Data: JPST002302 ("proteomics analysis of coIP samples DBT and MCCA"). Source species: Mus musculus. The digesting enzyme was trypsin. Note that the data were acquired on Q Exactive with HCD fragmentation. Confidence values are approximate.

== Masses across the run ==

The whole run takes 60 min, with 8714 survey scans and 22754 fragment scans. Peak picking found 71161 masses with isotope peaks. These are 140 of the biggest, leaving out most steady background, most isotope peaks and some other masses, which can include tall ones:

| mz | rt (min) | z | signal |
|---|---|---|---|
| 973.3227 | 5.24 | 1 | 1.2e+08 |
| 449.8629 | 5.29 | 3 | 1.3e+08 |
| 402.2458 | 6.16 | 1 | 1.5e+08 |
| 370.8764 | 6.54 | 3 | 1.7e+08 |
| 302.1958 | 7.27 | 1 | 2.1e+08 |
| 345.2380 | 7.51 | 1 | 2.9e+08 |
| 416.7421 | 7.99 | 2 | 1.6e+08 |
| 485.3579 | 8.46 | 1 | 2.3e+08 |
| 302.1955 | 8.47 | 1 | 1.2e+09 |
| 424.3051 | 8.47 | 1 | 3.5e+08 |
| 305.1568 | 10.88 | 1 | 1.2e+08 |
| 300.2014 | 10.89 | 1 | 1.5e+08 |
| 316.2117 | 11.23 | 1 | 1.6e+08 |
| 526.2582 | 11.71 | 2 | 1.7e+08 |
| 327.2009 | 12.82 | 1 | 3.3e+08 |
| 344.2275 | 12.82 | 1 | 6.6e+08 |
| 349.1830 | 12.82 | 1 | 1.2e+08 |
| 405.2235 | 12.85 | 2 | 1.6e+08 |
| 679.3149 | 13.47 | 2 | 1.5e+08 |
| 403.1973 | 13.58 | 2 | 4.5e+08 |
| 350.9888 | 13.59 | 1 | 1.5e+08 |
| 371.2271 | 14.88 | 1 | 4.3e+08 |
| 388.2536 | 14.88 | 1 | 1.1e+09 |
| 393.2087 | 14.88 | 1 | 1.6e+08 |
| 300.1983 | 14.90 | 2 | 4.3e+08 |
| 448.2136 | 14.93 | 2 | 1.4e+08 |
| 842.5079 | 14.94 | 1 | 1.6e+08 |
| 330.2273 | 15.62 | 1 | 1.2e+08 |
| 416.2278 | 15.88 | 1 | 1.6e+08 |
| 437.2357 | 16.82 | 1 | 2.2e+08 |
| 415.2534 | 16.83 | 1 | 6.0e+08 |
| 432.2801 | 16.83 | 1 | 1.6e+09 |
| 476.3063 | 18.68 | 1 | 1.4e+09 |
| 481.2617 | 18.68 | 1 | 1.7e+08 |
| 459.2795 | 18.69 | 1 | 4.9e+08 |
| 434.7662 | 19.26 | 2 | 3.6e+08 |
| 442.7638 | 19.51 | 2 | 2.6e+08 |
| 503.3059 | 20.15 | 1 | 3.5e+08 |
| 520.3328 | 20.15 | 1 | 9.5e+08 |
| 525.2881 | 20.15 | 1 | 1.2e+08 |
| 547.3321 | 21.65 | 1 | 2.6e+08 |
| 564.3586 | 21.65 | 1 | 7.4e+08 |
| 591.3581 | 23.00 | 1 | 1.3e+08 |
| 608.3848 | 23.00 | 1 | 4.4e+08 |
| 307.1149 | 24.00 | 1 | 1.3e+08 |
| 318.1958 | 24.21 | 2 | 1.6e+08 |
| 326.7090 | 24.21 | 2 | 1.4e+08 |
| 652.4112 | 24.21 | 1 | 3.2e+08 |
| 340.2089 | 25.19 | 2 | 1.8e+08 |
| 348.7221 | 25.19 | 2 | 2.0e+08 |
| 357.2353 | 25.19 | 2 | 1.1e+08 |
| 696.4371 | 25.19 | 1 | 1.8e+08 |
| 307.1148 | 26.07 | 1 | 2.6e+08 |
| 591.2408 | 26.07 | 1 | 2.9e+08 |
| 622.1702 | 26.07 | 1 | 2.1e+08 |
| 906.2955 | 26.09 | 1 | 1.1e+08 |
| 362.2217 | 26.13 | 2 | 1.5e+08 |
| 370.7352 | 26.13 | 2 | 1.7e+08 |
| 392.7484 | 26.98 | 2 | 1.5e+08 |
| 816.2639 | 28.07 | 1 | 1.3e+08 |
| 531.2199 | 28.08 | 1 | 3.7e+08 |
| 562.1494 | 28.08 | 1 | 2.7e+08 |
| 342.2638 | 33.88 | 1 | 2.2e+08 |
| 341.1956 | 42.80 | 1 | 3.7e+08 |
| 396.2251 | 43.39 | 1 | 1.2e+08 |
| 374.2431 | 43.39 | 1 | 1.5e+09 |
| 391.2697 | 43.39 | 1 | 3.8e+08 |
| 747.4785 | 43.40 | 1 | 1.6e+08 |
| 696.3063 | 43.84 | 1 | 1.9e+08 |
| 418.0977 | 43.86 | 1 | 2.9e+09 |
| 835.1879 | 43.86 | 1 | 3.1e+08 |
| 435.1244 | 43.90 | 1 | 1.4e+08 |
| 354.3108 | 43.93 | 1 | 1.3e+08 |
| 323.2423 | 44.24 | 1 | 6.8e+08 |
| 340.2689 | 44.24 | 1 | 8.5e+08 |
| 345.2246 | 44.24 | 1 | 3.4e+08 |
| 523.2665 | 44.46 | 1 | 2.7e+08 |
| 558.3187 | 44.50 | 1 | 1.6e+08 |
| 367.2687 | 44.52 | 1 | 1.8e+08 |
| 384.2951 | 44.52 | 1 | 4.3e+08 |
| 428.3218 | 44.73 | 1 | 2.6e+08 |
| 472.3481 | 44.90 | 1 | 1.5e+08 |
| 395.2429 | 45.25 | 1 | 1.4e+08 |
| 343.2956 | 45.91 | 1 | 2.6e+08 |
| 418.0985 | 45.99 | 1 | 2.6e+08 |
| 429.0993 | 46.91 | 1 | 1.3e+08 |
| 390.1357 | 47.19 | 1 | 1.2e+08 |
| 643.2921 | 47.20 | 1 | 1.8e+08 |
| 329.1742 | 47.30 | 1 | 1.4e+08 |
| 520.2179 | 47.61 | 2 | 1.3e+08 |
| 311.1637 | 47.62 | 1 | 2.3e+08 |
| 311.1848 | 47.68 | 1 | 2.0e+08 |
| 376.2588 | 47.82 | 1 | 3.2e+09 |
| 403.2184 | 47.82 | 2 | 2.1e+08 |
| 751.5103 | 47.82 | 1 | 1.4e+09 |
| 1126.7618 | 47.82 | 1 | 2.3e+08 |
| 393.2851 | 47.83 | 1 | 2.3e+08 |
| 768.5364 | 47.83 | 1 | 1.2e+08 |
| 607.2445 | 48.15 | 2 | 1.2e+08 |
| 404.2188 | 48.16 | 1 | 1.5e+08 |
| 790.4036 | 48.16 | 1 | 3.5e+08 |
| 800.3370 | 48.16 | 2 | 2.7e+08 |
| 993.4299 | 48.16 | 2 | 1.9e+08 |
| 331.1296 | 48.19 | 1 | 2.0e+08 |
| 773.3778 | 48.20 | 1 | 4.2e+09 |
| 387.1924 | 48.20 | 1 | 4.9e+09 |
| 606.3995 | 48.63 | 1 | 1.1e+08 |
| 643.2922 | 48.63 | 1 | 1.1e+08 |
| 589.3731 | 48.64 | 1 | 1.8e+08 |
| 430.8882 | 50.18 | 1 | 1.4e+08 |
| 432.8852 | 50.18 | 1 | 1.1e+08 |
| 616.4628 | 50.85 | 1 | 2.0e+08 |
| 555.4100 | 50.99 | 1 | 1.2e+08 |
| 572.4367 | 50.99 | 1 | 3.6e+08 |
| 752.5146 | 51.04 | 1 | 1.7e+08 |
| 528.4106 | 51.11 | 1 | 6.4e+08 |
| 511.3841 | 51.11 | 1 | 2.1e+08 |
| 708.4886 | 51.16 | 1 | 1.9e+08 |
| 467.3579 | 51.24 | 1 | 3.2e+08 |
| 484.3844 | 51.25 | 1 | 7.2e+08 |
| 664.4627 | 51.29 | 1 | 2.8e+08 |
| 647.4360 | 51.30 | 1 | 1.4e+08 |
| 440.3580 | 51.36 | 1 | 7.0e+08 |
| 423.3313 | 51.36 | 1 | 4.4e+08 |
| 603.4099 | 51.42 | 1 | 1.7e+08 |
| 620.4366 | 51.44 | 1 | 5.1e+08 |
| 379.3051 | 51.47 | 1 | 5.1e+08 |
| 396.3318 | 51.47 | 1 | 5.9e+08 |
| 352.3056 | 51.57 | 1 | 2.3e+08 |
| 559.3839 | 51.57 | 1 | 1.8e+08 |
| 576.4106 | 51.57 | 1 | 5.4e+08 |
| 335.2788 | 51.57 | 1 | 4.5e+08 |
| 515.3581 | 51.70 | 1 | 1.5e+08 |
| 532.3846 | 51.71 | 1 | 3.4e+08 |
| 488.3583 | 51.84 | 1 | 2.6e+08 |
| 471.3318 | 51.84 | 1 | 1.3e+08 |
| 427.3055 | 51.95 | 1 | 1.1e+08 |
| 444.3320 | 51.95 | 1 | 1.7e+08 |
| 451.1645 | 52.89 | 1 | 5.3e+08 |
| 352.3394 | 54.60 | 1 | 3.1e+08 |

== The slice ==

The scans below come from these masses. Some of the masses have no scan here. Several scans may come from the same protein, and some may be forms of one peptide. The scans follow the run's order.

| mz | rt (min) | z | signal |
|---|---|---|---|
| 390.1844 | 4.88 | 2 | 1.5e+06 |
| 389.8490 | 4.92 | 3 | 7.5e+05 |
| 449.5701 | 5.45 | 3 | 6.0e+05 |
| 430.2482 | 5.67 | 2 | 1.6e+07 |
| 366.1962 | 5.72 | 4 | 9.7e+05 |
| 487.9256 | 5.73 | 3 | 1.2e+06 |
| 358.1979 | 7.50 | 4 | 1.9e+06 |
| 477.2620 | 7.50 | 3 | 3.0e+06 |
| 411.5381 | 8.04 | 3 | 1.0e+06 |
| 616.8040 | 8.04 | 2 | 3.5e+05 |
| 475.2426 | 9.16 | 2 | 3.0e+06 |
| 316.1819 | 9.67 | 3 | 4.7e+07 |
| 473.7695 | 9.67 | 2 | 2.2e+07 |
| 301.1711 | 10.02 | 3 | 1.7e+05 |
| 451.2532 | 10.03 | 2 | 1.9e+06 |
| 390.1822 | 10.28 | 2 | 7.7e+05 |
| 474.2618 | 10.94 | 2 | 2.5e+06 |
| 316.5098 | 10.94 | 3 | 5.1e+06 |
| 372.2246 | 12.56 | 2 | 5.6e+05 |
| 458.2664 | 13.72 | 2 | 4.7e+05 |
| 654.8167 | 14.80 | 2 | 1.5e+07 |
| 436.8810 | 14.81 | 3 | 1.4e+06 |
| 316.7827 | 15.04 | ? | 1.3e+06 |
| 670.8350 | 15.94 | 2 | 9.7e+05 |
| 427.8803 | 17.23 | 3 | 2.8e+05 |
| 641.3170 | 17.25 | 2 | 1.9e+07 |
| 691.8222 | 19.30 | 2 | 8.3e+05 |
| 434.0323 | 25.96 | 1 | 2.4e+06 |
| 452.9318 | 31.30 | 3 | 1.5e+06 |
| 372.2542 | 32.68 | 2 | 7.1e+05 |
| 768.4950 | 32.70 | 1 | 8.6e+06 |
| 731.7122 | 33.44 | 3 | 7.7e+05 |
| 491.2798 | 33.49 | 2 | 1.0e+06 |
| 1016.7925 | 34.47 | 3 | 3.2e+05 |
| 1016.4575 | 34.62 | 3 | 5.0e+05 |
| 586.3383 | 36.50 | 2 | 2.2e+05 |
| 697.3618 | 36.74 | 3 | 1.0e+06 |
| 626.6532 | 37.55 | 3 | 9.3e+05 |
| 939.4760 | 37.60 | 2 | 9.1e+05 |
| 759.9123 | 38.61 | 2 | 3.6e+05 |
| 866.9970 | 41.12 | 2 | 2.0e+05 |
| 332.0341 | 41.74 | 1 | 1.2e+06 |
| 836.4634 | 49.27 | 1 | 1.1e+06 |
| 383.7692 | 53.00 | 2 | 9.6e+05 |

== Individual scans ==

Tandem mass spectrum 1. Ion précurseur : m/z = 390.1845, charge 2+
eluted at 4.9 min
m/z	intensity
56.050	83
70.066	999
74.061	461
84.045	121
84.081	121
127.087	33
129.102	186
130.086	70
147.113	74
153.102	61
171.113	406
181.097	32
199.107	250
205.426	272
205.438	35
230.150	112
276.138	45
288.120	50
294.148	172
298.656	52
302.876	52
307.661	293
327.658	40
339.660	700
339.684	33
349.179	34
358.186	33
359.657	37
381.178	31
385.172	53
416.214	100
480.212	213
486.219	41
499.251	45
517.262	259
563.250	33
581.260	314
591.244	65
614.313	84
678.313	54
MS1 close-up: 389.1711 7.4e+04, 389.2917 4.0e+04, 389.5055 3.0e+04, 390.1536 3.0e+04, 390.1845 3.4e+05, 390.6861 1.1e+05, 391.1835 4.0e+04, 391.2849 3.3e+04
Match: TPTGEM[+15.9949]K (prob. 0.99)
Ions assigned: immonium P 70.066, a1 74.061, immonium E-18 84.045, immonium K-17 84.081, y1-18 129.102, y1-17 130.086, y1 147.113, a2 171.113, b2-18 181.097, b2 199.107, y2-64 230.150, y2-18 276.138, int TGE 288.120, y2 294.148, y6-64^2 307.661, y6^2 339.660, precursor-64^2 358.186, precursor-18^2 381.178, int PTGE 385.172, y4-64 416.214, y4 480.212, b5 486.219, y5-64 517.262, y5-18 563.250, y5 581.260, y6-64 614.313, y6 678.313

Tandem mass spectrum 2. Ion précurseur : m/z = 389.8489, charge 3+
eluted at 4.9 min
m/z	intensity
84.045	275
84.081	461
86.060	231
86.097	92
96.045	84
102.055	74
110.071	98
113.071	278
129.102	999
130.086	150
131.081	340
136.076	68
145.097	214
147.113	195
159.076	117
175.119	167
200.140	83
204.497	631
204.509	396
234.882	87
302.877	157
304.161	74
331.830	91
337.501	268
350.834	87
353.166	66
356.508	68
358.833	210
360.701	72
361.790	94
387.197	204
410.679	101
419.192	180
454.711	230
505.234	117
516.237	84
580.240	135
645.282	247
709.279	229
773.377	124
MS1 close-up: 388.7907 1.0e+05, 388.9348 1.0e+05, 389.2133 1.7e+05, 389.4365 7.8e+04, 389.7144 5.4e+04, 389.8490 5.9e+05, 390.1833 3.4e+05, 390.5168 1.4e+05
Match: GTTAKEEM[+15.9949]ER (prob. 0.99)
Ions assigned: immonium E-18 84.045, immonium K-17 84.081, immonium E 102.055, a2 131.081, b2 159.076, y1 175.119, y2 304.161, y3-64 387.197, y6-17^2 410.679, y6^2 419.192, y7^2 454.711, y8^2 505.234, y4-64 516.237, y4 580.240, y5-64 645.282, y5 709.279, y6-64 773.377

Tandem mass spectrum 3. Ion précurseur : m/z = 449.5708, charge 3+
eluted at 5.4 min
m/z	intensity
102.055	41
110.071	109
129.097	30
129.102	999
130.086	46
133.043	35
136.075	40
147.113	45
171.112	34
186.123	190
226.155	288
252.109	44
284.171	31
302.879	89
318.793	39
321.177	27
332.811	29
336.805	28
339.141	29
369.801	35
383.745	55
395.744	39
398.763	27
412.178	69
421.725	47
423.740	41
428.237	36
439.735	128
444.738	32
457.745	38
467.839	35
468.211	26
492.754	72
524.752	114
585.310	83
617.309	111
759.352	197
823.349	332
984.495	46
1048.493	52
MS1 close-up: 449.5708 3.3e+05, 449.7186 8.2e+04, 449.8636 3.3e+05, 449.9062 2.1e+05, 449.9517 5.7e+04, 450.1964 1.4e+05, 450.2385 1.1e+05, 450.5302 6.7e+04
Match: LGKPKPEEM[+15.9949]SSK (prob. 0.99)
Ions assigned: immonium E 102.055, y1-18 129.102, y1-17 130.086, y1 147.113, b2 171.112, y3 321.177, y7^2 412.178, precursor-64^3 428.237, y4 468.211, y9-64^2 492.754, y9^2 524.752, y11-64^2 585.310, y11^2 617.309, y7-64 759.352, y7 823.349, y9-64 984.495, y9 1048.493

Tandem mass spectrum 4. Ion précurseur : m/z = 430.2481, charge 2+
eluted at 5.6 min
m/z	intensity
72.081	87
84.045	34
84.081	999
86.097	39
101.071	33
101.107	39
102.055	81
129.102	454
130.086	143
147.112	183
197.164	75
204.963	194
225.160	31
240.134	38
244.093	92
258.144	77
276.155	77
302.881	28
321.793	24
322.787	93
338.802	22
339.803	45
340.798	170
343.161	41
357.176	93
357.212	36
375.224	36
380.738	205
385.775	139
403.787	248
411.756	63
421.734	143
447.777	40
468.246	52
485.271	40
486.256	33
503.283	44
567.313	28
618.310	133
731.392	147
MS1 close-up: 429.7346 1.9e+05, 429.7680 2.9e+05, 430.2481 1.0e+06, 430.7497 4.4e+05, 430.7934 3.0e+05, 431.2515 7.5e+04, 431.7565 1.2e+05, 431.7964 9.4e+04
Match: KLDQVEK (prob. 0.99)
Ions assigned: immonium V 72.081, immonium E-18 84.045, immonium K-17 84.081, immonium L/I 86.097, immonium Q 101.071, a1 101.107, immonium E 102.055, y1-18 129.102, y1-17 130.086, y1 147.112, b2-17 225.160, y2-18 258.144, y2 276.155, int DQV 343.161, int LDQ 357.176, b3 357.212, y3 375.224, precursor-17^2 421.734, b4-17 468.246, b4 485.271, y4-17 486.256, y4 503.283, b5-17 567.313, y5 618.310, y6 731.392

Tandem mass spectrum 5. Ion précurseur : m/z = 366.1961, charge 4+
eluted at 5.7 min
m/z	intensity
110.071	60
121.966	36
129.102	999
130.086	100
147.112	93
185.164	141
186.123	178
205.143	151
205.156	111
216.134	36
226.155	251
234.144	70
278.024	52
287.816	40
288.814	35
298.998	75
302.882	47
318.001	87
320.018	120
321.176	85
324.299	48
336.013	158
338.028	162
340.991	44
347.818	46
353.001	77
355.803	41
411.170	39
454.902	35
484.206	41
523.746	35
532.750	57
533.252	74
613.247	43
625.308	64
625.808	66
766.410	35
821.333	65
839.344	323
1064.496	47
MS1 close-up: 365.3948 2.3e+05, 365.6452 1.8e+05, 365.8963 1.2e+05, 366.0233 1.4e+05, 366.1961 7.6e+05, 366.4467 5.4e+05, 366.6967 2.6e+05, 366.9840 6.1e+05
Match: VLGKPKPEEM[+31.9898]SSK (prob. 0.90)
Ions assigned: y1-18 129.102, y1-17 130.086, y1 147.112, a2 185.164, y2-18 216.134, y2 234.144, y3 321.176, y7-18^2 411.170, y12^3 454.902, y4 484.206, y9-18^2 523.746, y9^2 532.750, y9^2 M+1 533.252, y5 613.247, y11^2 625.308, y11^2 M+1 625.808, y7-18 821.333, y7 839.344, y9 1064.496

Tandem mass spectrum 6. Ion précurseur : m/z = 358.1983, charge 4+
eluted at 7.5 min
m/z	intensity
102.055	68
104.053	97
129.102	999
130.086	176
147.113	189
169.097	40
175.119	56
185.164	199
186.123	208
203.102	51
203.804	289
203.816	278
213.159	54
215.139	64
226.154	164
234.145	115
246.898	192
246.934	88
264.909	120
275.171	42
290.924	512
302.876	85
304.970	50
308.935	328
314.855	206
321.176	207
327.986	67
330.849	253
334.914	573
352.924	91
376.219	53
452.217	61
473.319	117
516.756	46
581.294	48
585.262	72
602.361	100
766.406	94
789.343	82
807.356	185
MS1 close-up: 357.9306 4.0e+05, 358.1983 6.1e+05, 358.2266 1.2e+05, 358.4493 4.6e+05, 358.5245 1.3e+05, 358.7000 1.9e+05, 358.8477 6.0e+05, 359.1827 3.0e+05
Against scan 5, this peptide measures about 31.99 Da lighter. Shared peaks include that scan's y1, y2 and y3. Moved by the same mass, divided by the ion's charge: scan 5's y4 to 452.217, y7 to 807.356, y9^2 to 516.756.
Match: VLGKPKPEEMSSK (prob. 0.99)
Ions assigned: immonium E 102.055, immonium M 104.053, y1-18 129.102, y1-17 130.086, y1 147.113, a2 185.164, b2 213.159, y2 234.145, y3 321.176, y4 452.217, y9^2 516.756, int PKPEE 581.294, y7-18 789.343, y7 807.356

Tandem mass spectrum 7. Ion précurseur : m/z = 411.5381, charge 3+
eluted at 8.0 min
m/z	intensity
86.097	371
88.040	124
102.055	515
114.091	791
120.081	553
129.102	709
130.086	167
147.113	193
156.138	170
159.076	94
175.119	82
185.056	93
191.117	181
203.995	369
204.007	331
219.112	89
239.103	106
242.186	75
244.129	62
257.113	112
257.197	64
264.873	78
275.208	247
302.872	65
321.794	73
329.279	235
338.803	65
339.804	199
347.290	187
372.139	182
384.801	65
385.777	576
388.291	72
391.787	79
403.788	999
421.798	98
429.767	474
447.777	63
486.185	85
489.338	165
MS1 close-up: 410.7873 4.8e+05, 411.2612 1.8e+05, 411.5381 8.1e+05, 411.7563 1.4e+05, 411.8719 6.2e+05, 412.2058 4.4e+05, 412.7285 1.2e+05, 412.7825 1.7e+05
Match: [+42.0106]-VDDNEETIKK (prob. 0.85); alternatively something unlisted (prob. 0.15)
Ions assigned: immonium L/I 86.097, immonium D 88.040, immonium E 102.055, a1 114.091, y1-18 129.102, y1-17 130.086, y1 147.113, b2-18 239.103, b2 257.113, y2-18 257.197, y2 275.208, b3 372.139, y3 388.291, b4 486.185, y4 489.338

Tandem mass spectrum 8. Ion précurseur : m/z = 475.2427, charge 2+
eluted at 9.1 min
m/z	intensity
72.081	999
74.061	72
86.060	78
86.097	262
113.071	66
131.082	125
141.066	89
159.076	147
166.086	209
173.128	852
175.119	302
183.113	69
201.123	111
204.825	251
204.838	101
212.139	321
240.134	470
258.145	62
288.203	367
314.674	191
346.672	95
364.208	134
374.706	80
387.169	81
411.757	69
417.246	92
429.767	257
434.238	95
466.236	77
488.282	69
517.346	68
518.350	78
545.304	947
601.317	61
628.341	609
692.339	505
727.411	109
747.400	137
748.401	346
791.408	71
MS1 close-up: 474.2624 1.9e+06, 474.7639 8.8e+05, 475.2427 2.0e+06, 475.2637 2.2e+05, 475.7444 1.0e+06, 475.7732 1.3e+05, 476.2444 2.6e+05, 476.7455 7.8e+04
Match: GTVM[+15.9949]GAEIR (prob. 0.70); alternatively GTVM[+15.9949]GAELR (prob. 0.25)
The sequence fits with Ile and with Leu.
Ions assigned, taking the likeliest candidate: immonium V 72.081, immonium T 74.061, immonium L/I 86.097, a2 131.082, b2-18 141.066, b2 159.076, int TV-28 173.128, y1 175.119, int TV-18 183.113, int TV 201.123, b3-18 240.134, b3 258.145, y2 288.203, y6-64^2 314.674, y6^2 346.672, b4-18 387.169, y3 417.246, precursor-18^2 466.236, y4 488.282, y5 545.304, y6-64 628.341, y6 692.339, y7-64 727.411, y7 791.408

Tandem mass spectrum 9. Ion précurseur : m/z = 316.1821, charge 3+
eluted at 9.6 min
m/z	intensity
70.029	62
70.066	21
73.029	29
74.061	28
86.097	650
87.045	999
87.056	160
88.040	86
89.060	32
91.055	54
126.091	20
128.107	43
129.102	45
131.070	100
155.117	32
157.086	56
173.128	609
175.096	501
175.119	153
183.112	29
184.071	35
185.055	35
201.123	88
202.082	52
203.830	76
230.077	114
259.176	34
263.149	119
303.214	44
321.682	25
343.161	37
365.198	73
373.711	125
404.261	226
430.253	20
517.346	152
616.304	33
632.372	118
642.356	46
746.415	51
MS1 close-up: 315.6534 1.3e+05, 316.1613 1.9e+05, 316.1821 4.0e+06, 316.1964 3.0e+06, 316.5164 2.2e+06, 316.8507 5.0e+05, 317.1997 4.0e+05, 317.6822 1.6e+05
Match: SLNDITKR (prob. 0.99)
Ions assigned: immonium T 74.061, immonium L/I 86.097, immonium N 87.056, immonium D 88.040, a2 173.128, y1 175.119, b2-18 183.112, b2 201.123, int ND-28 202.082, int ND 230.077, y4^2 259.176, y2 303.214, int LND 343.161, y6-17^2 365.198, y6^2 373.711, y3 404.261, y7^2 430.253, y4 517.346, y5 632.372, y6 746.415

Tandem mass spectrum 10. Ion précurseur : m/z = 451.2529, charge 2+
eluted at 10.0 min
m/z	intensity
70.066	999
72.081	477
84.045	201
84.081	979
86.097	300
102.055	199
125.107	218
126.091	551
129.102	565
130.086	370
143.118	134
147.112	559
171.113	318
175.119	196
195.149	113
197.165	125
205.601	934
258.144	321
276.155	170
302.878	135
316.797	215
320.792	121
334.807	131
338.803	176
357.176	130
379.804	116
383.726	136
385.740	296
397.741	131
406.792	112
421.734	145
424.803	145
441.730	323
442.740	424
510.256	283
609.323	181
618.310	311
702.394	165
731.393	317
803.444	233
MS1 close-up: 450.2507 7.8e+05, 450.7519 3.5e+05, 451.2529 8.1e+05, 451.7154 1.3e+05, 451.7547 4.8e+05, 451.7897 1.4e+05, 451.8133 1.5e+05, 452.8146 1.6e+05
Relative to scan 4, the neutral mass is about 42.01 Da heavier. The peaks in common include scan 4's y1, y2, y5 and y6.
Match: [+42.0106]-KLDQVEK (prob. 0.90)
Ions assigned: immonium V 72.081, immonium E-18 84.045, immonium K-17 84.081, immonium L/I 86.097, immonium E 102.055, y1-18 129.102, y1-17 130.086, a1 143.118, y1 147.112, b1 171.113, y2-18 258.144, y2 276.155, int LDQ 357.176, precursor-17^2 442.740, b4-17 510.256, b5-17 609.323, y5 618.310, y6 731.393

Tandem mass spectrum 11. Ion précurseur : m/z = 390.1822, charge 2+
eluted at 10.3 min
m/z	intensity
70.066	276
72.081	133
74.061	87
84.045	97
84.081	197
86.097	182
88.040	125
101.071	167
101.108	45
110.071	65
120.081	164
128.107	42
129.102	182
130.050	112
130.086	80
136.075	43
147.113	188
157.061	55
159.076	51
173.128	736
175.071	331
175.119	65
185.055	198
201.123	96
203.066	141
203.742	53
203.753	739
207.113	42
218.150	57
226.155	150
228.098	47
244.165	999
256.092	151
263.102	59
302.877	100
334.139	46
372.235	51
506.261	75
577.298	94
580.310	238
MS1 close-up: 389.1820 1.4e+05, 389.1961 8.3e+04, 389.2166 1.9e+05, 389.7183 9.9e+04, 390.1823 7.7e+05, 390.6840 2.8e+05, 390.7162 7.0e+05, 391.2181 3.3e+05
Match: DSAFDPK (prob. 0.95)
Ions assigned: immonium P 70.066, immonium K-17 84.081, a1 88.040, immonium K 101.108, immonium F 120.081, y1-18 129.102, y1-17 130.086, y1 147.113, int SA 159.076, a2 175.071, b2-18 185.055, b2 203.066, y2-18 226.155, y2 244.165, b3-18 256.092, int FD 263.102, int AFD 334.139, y4 506.261, y5 577.298

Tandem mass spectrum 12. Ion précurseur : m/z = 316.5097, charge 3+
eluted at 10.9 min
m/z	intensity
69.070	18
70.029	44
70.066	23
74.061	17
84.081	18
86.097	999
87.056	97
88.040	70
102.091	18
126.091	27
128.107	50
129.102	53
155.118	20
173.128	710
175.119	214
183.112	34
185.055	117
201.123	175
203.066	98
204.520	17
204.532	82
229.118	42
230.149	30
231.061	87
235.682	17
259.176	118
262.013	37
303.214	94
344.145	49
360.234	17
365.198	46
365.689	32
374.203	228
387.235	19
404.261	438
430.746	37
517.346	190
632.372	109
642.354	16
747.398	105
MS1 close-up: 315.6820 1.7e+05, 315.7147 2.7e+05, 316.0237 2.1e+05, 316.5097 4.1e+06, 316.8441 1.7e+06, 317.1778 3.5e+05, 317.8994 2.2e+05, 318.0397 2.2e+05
Compared with scan 9, the neutral mass is about 0.98 Da heavier. Shared peaks include that scan's b2, y1, y2, y3, y4, y4^2 and y5. Moved by the same mass, divided by the ion's charge: that scan's y6 to 747.398, y6^2 to 374.203, y7^2 to 430.746.
Match: SLN[+0.9840]DITKR (prob. 0.99)
Ions assigned: immonium T 74.061, immonium K-17 84.081, immonium L/I 86.097, immonium D 88.040, a2 173.128, y1 175.119, b2-18 183.112, b2 201.123, int N[+0.9840]D-28 203.066, int LN[+0.9840] 229.118, int TK 230.149, int N[+0.9840]D 231.061, y4^2 259.176, y2 303.214, int LN[+0.9840]D 344.145, y6-18^2 365.198, y6-17^2 365.689, y6^2 374.203, y3-17 387.235, y3 404.261, y7^2 430.746, y4 517.346, y5 632.372, y6 747.398

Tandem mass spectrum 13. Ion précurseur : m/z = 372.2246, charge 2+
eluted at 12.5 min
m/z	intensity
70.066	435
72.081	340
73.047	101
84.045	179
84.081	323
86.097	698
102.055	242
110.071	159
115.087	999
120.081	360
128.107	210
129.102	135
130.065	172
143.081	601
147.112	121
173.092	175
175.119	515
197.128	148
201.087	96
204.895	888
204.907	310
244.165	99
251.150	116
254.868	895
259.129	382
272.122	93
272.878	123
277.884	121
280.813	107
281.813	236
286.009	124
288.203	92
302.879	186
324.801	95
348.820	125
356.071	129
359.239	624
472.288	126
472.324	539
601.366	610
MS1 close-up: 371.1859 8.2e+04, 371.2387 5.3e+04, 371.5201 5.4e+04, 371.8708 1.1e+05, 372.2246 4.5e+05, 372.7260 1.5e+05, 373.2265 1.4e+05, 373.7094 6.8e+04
Match: AAEILAR (prob. 0.60); alternatively something unlisted (prob. 0.40)
Ions assigned: immonium E-18 84.045, immonium L/I 86.097, immonium E 102.055, a2 115.087, b2 143.081, y1 175.119, b3 272.122, y3 359.239, y4 472.324, y5 601.366

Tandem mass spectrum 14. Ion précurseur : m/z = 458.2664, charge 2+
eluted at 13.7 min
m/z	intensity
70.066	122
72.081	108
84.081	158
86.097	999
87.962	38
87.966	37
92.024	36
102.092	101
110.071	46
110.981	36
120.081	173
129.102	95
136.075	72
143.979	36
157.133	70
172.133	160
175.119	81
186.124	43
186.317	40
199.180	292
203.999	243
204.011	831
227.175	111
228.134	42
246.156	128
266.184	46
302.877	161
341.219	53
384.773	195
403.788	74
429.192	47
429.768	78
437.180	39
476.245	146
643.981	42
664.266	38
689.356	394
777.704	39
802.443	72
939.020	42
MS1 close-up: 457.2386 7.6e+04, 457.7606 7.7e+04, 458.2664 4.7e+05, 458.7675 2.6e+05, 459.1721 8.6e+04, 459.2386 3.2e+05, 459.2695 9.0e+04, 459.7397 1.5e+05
Match: ILNVTQ[+0.9840]AR (prob. 0.98)
Ions assigned: immonium V 72.081, immonium L/I 86.097, y1 175.119, a2 199.180, b2 227.175, int LN 228.134, y2 246.156, b3 341.219, y4 476.245, y6 689.356, y7 802.443

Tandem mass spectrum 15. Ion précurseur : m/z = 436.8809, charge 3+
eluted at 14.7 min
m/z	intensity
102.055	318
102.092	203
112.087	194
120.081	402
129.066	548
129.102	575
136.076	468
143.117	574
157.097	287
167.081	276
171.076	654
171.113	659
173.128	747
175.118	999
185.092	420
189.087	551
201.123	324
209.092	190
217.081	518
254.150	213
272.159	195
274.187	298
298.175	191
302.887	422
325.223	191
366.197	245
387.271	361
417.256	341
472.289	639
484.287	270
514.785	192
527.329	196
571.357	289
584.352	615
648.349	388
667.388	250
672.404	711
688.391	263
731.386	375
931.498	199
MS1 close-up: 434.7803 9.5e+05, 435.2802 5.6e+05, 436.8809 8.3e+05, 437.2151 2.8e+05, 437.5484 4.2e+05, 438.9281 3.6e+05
Match: TDPSIM[+15.9949]GGM[+15.9949]IVR (prob. 0.90)
Ions assigned: immonium R-17 112.087, y1 175.118, a2 189.087, b2 217.081, y2 274.187, y3 387.271, y5-64 527.329, y6-64 584.352, y6 648.349, y7-64 731.386, y9-64 931.498

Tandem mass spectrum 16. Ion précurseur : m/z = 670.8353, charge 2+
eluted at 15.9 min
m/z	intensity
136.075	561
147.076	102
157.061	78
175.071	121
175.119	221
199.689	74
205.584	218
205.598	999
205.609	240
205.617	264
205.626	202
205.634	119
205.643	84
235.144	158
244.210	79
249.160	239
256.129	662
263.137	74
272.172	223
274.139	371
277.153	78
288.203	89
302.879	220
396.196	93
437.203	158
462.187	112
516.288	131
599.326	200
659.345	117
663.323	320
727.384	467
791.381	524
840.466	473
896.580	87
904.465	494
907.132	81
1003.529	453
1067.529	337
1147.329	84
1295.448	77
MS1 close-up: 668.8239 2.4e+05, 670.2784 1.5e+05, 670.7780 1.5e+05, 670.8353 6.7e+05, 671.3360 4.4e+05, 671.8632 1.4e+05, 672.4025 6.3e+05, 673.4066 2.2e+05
Match: SSVYLQM[+15.9949]NNLR (prob. 0.99)
Ions assigned: immonium Y 136.075, a2 147.076, b2-18 157.061, b2 175.071, y1 175.119, int VY-28 235.144, int YL-28 249.160, b3-18 256.129, int VY 263.137, b3 274.139, int YL 277.153, y2 288.203, y6^2 396.196, b4 437.203, y4 516.288, y5-64 599.326, y5 663.323, y6-64 727.384, y6 791.381, y7-64 840.466, y7 904.465, y8-64 1003.529, y8 1067.529

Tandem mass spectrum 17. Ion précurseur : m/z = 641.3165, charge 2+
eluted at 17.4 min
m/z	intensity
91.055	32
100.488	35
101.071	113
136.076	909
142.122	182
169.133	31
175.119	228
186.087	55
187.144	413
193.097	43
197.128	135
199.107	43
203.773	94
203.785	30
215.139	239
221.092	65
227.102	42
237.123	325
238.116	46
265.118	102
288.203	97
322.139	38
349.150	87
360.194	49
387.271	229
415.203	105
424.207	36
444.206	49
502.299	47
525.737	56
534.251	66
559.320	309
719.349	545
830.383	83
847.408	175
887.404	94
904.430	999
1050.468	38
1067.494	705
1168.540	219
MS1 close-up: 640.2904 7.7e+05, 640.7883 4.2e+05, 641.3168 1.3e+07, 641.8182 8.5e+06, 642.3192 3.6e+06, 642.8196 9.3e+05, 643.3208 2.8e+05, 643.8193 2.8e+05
Match: ITYGQC[+57.0215]GDVLR (prob. 0.99)
Ions assigned: immonium Q 101.071, immonium Y 136.076, y1 175.119, int GQ 186.087, a2 187.144, int YG-28 193.097, b2-18 197.128, b2 215.139, int YG 221.092, int TY-28 237.123, int TY 265.118, y2 288.203, int TYG 322.139, int YGQ 349.150, b3-18 360.194, y3 387.271, y7-18^2 415.203, y7^2 424.207, y8-17^2 444.206, y4 502.299, y9-17^2 525.737, y9^2 534.251, y5 559.320, y6 719.349, y7-17 830.383, y7 847.408, y8-17 887.404, y8 904.430, y9-17 1050.468, y9 1067.494, y10 1168.540

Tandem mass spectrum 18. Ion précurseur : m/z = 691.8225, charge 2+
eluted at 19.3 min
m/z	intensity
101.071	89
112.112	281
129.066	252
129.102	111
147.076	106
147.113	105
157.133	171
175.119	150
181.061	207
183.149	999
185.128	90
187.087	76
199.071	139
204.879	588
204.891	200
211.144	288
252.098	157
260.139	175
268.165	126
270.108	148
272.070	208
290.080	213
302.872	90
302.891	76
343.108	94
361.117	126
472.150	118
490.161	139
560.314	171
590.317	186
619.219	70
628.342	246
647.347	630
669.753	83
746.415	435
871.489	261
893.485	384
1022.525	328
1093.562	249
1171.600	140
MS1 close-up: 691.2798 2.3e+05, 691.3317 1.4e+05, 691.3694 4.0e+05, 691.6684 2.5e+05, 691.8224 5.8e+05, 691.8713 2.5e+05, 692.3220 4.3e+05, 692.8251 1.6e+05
Match: [+42.0106]-SC[+57.0215]AEFVSGSQLR (prob. 0.85); alternatively something unlisted (prob. 0.15)
Ions assigned: immonium Q 101.071, y1 175.119, b2-18 272.070, b2 290.080, b3-18 343.108, b3 361.117, b4-18 472.150, b4 490.161, y5 560.314, b5-18 619.219, y6 647.347, y7 746.415, y8 893.485, y9 1022.525, y10 1093.562

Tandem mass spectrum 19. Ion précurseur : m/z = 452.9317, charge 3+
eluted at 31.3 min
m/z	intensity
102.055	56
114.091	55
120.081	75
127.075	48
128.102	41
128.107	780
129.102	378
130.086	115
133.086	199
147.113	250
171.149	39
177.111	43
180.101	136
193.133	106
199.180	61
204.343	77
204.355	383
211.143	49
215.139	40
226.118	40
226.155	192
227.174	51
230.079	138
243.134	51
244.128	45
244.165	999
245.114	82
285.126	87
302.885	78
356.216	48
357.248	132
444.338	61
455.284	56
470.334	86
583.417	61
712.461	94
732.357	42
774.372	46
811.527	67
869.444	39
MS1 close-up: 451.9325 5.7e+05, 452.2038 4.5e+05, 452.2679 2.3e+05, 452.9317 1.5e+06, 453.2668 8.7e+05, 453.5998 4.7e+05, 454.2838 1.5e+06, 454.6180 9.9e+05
Match: [+42.0106]-LM[+15.9949]DKVELLLPK (prob. 0.85); alternatively something unlisted (prob. 0.15)
Ions assigned: immonium E 102.055, a1 128.107, y1-18 129.102, y1-17 130.086, y1 147.113, int LL-28 199.180, int LP 211.143, int EL-28 215.139, y2-18 226.155, int LL 227.174, int EL 243.134, int DK 244.128, y2 244.165, b2-18 285.126, int ELL 356.216, y3 357.248, int VELL 455.284, y4 470.334, y5 583.417, y6 712.461, b6 774.372, y7 811.527, b7-18 869.444

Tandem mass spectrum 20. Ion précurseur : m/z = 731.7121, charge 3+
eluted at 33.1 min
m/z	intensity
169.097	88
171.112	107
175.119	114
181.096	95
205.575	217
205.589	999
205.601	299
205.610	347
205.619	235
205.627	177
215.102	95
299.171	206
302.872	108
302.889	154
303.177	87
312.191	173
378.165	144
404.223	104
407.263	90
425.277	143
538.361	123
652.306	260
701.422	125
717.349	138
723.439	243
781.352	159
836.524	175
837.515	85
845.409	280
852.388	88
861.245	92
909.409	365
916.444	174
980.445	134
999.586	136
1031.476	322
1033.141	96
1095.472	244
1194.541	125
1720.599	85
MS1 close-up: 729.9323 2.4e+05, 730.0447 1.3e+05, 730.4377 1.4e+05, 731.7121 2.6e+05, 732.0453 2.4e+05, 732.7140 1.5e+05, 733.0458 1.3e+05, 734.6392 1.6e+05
Match: IGQPTLLLYVDAGAETM[+15.9949]TQR (prob. 0.99)
Ions assigned: b2 171.112, y1 175.119, b3 299.171, y2 303.177, int PTL 312.191, int YVD 378.165, y3 404.223, int PTLL 425.277, int PTLLL 538.361, y5 652.306, int PTLLLY 701.422, y6-64 717.349, b7 723.439, y6 781.352, b8 836.524, y8-64 845.409, y7 852.388, y8 909.409, y9-64 916.444, y9 980.445, b9 999.586, y10-64 1031.476, y10 1095.472, y11 1194.541

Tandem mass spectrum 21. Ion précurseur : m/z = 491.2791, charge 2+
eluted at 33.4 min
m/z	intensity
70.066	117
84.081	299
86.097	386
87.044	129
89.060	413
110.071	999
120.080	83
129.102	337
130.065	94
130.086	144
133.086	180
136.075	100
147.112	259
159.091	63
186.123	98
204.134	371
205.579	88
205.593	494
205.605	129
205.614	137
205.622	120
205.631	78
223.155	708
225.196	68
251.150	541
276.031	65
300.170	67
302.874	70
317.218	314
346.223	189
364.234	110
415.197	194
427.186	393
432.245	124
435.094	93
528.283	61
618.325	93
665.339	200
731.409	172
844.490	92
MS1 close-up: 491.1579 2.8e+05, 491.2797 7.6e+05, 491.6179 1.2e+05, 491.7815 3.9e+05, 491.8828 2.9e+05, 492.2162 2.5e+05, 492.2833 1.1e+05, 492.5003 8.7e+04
Match: HLLWDLGK (prob. 0.99)
Ions assigned: immonium K-17 84.081, immonium L/I 86.097, immonium H 110.071, y1-18 129.102, y1-17 130.086, y1 147.112, immonium W 159.091, y2-18 186.123, y2 204.134, a2 223.155, b2 251.150, int LW 300.170, y3 317.218, b3-18 346.223, b3 364.234, int LWD 415.197, y4 432.245, int LLWD 528.283, y5 618.325, b5 665.339, y6 731.409, y7 844.490

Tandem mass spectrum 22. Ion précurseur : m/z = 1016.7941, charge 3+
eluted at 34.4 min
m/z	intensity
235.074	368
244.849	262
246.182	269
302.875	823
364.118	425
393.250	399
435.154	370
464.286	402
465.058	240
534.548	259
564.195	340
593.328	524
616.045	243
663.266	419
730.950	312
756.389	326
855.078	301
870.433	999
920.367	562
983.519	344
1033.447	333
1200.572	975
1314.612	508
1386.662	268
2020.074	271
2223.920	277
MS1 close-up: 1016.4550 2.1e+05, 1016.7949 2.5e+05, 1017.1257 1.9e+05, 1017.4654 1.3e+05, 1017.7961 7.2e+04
Match: M[+15.9949]SEAEVEQLLSGQEDANGC[+57.0215]INYEAFVK at M+1 (prob. 0.98)
Ions assigned: b2 235.074, y2 246.182, b3 364.118, y3 393.250, b4 435.154, y4 464.286, b5 564.195, y5 593.328, b6 663.266, y6 756.389, y7 870.433, b8 920.367, y8 983.519, b9 1033.447, y10 1200.572, y11 1314.612

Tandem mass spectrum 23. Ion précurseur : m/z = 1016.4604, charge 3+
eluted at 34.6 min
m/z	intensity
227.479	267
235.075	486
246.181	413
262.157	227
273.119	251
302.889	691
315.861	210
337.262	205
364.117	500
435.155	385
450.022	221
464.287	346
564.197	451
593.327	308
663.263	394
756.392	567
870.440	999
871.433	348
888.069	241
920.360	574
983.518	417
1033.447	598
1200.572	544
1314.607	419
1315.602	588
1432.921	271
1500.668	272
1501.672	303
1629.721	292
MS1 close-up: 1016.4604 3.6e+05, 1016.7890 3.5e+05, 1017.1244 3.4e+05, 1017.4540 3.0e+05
Match: M[+15.9949]SEAEVEQLLSGQEDANGC[+57.0215]INYEAFVK (prob. 0.99)
Ions assigned: b2 235.075, y2 246.181, int SGQ 273.119, b3 364.117, b4 435.155, y4 464.287, b5 564.197, y5 593.327, b6 663.263, y6 756.392, y7 870.440, b8 920.360, y8 983.518, b9 1033.447, y10 1200.572, y11 1314.607, y11 M+1 1315.602, y13 1500.668, y13 M+1 1501.672, y14 1629.721

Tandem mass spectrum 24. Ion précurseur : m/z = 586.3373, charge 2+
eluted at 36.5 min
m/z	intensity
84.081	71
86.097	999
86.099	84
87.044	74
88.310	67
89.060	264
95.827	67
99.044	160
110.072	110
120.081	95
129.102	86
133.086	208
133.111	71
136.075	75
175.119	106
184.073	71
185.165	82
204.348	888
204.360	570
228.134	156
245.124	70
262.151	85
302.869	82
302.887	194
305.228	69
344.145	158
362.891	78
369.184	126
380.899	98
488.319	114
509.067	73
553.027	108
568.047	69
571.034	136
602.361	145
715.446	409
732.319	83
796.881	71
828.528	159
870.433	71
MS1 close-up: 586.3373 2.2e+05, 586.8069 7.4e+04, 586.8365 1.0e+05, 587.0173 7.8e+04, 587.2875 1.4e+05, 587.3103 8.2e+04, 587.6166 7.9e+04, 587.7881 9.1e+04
Match: DDLILNIISR (prob. 0.99)
Ions assigned: immonium L/I 86.097, y1 175.119, y2-17 245.124, y2 262.151, b3 344.145, y4 488.319, y5 602.361, y6 715.446, y7 828.528

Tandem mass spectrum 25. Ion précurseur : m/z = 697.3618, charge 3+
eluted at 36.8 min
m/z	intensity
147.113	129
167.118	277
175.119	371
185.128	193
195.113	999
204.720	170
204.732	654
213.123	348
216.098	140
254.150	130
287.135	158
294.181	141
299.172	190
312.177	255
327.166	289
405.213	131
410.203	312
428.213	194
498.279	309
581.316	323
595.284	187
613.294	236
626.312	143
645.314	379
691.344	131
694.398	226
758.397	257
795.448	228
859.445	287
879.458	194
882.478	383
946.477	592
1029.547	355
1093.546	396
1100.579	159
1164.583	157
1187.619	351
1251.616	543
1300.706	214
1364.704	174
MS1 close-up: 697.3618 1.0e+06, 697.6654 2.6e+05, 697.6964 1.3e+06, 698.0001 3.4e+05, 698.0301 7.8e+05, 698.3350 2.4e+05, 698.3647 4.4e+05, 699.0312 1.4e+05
Match: [+42.0106]-LGNTQGIISAFSTIM[+15.9949]SVHR (prob. 0.90)
Ions assigned: y1 175.119, a2 185.128, b2-18 195.113, b2 213.123, int NT 216.098, int TQG 287.135, a3 299.172, y2 312.177, b3 327.166, b4-18 410.203, b4 428.213, y4 498.279, y5-64 581.316, b6-18 595.284, b6 613.294, y11^2 626.312, y5 645.314, y6-64 694.398, y6 758.397, y7-64 795.448, y7 859.445, y8-64 882.478, y8 946.477, y9-64 1029.547, y9 1093.546, y10-64 1100.579, y10 1164.583, y11-64 1187.619, y11 1251.616, y12-64 1300.706, y12 1364.704

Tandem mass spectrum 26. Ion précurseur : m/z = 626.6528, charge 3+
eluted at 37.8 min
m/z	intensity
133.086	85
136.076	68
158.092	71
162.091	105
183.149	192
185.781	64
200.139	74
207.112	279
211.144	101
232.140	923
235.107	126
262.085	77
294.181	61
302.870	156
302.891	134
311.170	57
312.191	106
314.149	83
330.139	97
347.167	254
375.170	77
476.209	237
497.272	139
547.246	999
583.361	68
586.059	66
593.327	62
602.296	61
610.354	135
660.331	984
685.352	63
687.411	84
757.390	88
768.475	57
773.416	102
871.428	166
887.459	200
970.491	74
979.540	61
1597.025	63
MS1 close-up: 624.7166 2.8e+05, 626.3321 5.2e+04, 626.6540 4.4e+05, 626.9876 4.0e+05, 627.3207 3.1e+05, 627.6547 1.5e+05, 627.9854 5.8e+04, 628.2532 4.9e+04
Match: FSPLTANLM[+15.9949]NLLAEN[+0.9840]GR (prob. 0.98)
Ions assigned: y1-17 158.092, int PL-28 183.149, a2 207.112, int PL 211.144, y2 232.140, b2 235.107, int M[+15.9949]N 262.085, int PLT-18 294.181, int PLT 312.191, b3-18 314.149, y3-17 330.139, y3 347.167, int NLM[+15.9949] 375.170, y4 476.209, int PLTAN 497.272, y5 547.246, int PLTANL 610.354, y6 660.331, y7 773.416, y8 887.459, y9-64 970.491

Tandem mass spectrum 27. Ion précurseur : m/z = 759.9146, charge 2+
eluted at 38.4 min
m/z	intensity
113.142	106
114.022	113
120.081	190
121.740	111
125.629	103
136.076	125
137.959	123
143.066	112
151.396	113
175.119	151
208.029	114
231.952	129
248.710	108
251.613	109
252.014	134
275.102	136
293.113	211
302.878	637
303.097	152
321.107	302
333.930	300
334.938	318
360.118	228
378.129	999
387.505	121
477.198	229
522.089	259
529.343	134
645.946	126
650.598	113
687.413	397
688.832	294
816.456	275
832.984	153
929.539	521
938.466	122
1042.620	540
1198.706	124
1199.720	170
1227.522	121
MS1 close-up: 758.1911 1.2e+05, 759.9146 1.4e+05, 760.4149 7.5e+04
Match: [+42.0106]-DYGVLLESAGIALR (prob. 0.70); alternatively something unlisted (prob. 0.30)
Ions assigned: immonium Y 136.076, y1 175.119, a2 293.113, b2-18 303.097, b2 321.107, b3-18 360.118, b3 378.129, b4 477.198, y5 529.343, y7 687.413, y8 816.456, y9 929.539, y10 1042.620, y12 1198.706, y12 M+1 1199.720

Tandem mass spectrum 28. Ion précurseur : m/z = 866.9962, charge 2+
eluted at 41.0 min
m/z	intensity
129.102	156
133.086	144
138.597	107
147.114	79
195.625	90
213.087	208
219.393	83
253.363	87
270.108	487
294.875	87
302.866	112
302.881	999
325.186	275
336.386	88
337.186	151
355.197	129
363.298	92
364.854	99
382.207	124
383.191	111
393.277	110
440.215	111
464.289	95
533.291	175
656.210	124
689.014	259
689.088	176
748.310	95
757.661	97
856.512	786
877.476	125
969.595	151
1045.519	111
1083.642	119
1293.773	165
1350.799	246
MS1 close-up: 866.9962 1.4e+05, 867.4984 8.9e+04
Match: [+26.0157]-EGGLGPLNIPLLADVTK (prob. 0.90)
Ions assigned: y1-18 129.102, y1 147.114, b2 213.087, b3 270.108, int PLN 325.186, a4 355.197, int GPLN 382.207, b4 383.191, b5 440.215, y5 533.291, y8 856.512, b9 877.476, y9 969.595, y10 1083.642, y12 1293.773, y13 1350.799

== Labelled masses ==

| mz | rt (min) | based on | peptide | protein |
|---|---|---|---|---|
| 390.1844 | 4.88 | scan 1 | TPTGEM[+15.9949]K | Myl4 |
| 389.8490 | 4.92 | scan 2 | GTTAKEEM[+15.9949]ER | Sdhc |
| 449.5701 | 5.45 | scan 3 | LGKPKPEEM[+15.9949]SSK | Myl4 |
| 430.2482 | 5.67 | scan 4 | KLDQVEK | Atp5po |
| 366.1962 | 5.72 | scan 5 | VLGKPKPEEM[+31.9898]SSK | Myl4 |
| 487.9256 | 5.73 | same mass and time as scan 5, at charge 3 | VLGKPKPEEM[+31.9898]SSK | Myl4 |
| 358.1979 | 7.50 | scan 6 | VLGKPKPEEMSSK | Myl4 |
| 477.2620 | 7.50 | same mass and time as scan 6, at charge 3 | VLGKPKPEEMSSK | Myl4 |
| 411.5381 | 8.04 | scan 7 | [+42.0106]-VDDNEETIKK | Ak1 |
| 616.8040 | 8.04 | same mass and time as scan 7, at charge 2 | [+42.0106]-VDDNEETIKK | Ak1 |
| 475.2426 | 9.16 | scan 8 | GTVM[+15.9949]GAEIR (I or L uncertain) | Myl3 (or a close relative) |
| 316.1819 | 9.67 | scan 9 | SLNDITKR | Atp5po |
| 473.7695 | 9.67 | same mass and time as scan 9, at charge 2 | SLNDITKR | Atp5po |
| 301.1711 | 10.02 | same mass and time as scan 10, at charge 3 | [+42.0106]-KLDQVEK | Atp5po |
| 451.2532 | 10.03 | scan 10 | [+42.0106]-KLDQVEK | Atp5po |
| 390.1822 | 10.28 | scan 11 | DSAFDPK | Myl4 |
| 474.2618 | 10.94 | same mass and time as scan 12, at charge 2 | SLN[+0.9840]DITKR | Atp5po |
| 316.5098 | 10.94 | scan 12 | SLN[+0.9840]DITKR | Atp5po |
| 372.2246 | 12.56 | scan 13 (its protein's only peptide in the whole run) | AAEILAR (uncertain) | Atp1a1 (or a close relative), if the peptide is right (rests on one peptide) |
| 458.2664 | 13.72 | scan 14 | ILNVTQ[+0.9840]AR | Tmem126a |
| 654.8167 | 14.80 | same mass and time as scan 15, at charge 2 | TDPSIM[+15.9949]GGM[+15.9949]IVR | Atp5po |
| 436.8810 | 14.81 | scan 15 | TDPSIM[+15.9949]GGM[+15.9949]IVR | Atp5po |
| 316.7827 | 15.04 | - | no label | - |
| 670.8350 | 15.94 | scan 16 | SSVYLQM[+15.9949]NNLR | Igh |
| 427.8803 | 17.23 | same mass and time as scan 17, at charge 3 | ITYGQC[+57.0215]GDVLR | Myl3 (or a close relative) |
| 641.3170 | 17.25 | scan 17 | ITYGQC[+57.0215]GDVLR | Myl3 (or a close relative) |
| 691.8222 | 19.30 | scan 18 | [+42.0106]-SC[+57.0215]AEFVSGSQLR | Atp5pd |
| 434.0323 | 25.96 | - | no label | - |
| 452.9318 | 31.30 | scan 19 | [+42.0106]-LM[+15.9949]DKVELLLPK | Mpc2 |
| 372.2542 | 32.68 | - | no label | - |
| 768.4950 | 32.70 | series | probably an ethoxylated polymer, in a series 44.026 Da apart in neutral mass | - |
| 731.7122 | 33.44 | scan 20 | IGQPTLLLYVDAGAETM[+15.9949]TQR | Ak1 |
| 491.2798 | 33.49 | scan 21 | HLLWDLGK | Sdhc |
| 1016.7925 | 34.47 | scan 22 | M[+15.9949]SEAEVEQLLSGQEDANGC[+57.0215]INYEAFVK at M+1 | Myl4 |
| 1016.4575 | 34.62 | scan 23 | M[+15.9949]SEAEVEQLLSGQEDANGC[+57.0215]INYEAFVK | Myl4 |
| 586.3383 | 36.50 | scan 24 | DDLILNIISR | Tmem126a |
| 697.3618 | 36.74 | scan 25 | [+42.0106]-LGNTQGIISAFSTIM[+15.9949]SVHR | Atp5po |
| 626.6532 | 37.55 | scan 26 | FSPLTANLM[+15.9949]NLLAEN[+0.9840]GR | Atp5po |
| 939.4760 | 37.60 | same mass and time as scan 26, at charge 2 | FSPLTANLM[+15.9949]NLLAEN[+0.9840]GR | Atp5po |
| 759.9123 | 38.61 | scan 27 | [+42.0106]-DYGVLLESAGIALR (uncertain) | Prdx3, if the peptide is right |
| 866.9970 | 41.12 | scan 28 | [+26.0157]-EGGLGPLNIPLLADVTK | Prdx2 |
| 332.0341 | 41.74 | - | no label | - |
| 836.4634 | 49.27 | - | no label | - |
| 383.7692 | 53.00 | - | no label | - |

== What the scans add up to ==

- Scans 1, 3, 5, 6, 11, 22 and 23: 5 peptides of Myosin light chain 4 (Myl4, P09541). These scans cover residues 32-38, 62-68, 93-105 and 162-188 of its 193 residues.
- Scans 2 and 21: 2 peptides of Succinate dehydrogenase cytochrome b560 subunit, mitochondrial (Sdhc, Q9CZB0). These scans cover residues 31-40 and 134-141 of its 169 residues.
- Scans 4, 9, 10, 12, 15, 25 and 26: 5 peptides of ATP synthase peripheral stalk subunit OSCP, mitochondrial (Atp5po, Q9DB20). These scans cover residues 54-60, 91-98, 101-136 and 177-188 of its 213 residues.
- Scans 7 and 20: 2 peptides of Adenylate kinase isoenzyme 1 (Ak1, Q9R0Y5). These scans cover residues 109-128 and 139-148 of its 194 residues.
- Scans 8 and 17: 2 peptides of Myosin light chain 3 (Myl3, P09542). These scans cover residues 80-90 and 155-163 of its 204 residues. Each could also come from a close relative.
- Scans 14 and 24: 2 peptides of Transmembrane protein 126A (Tmem126a, Q9D8Y1). These scans cover residues 11-20 and 58-65 of its 196 residues.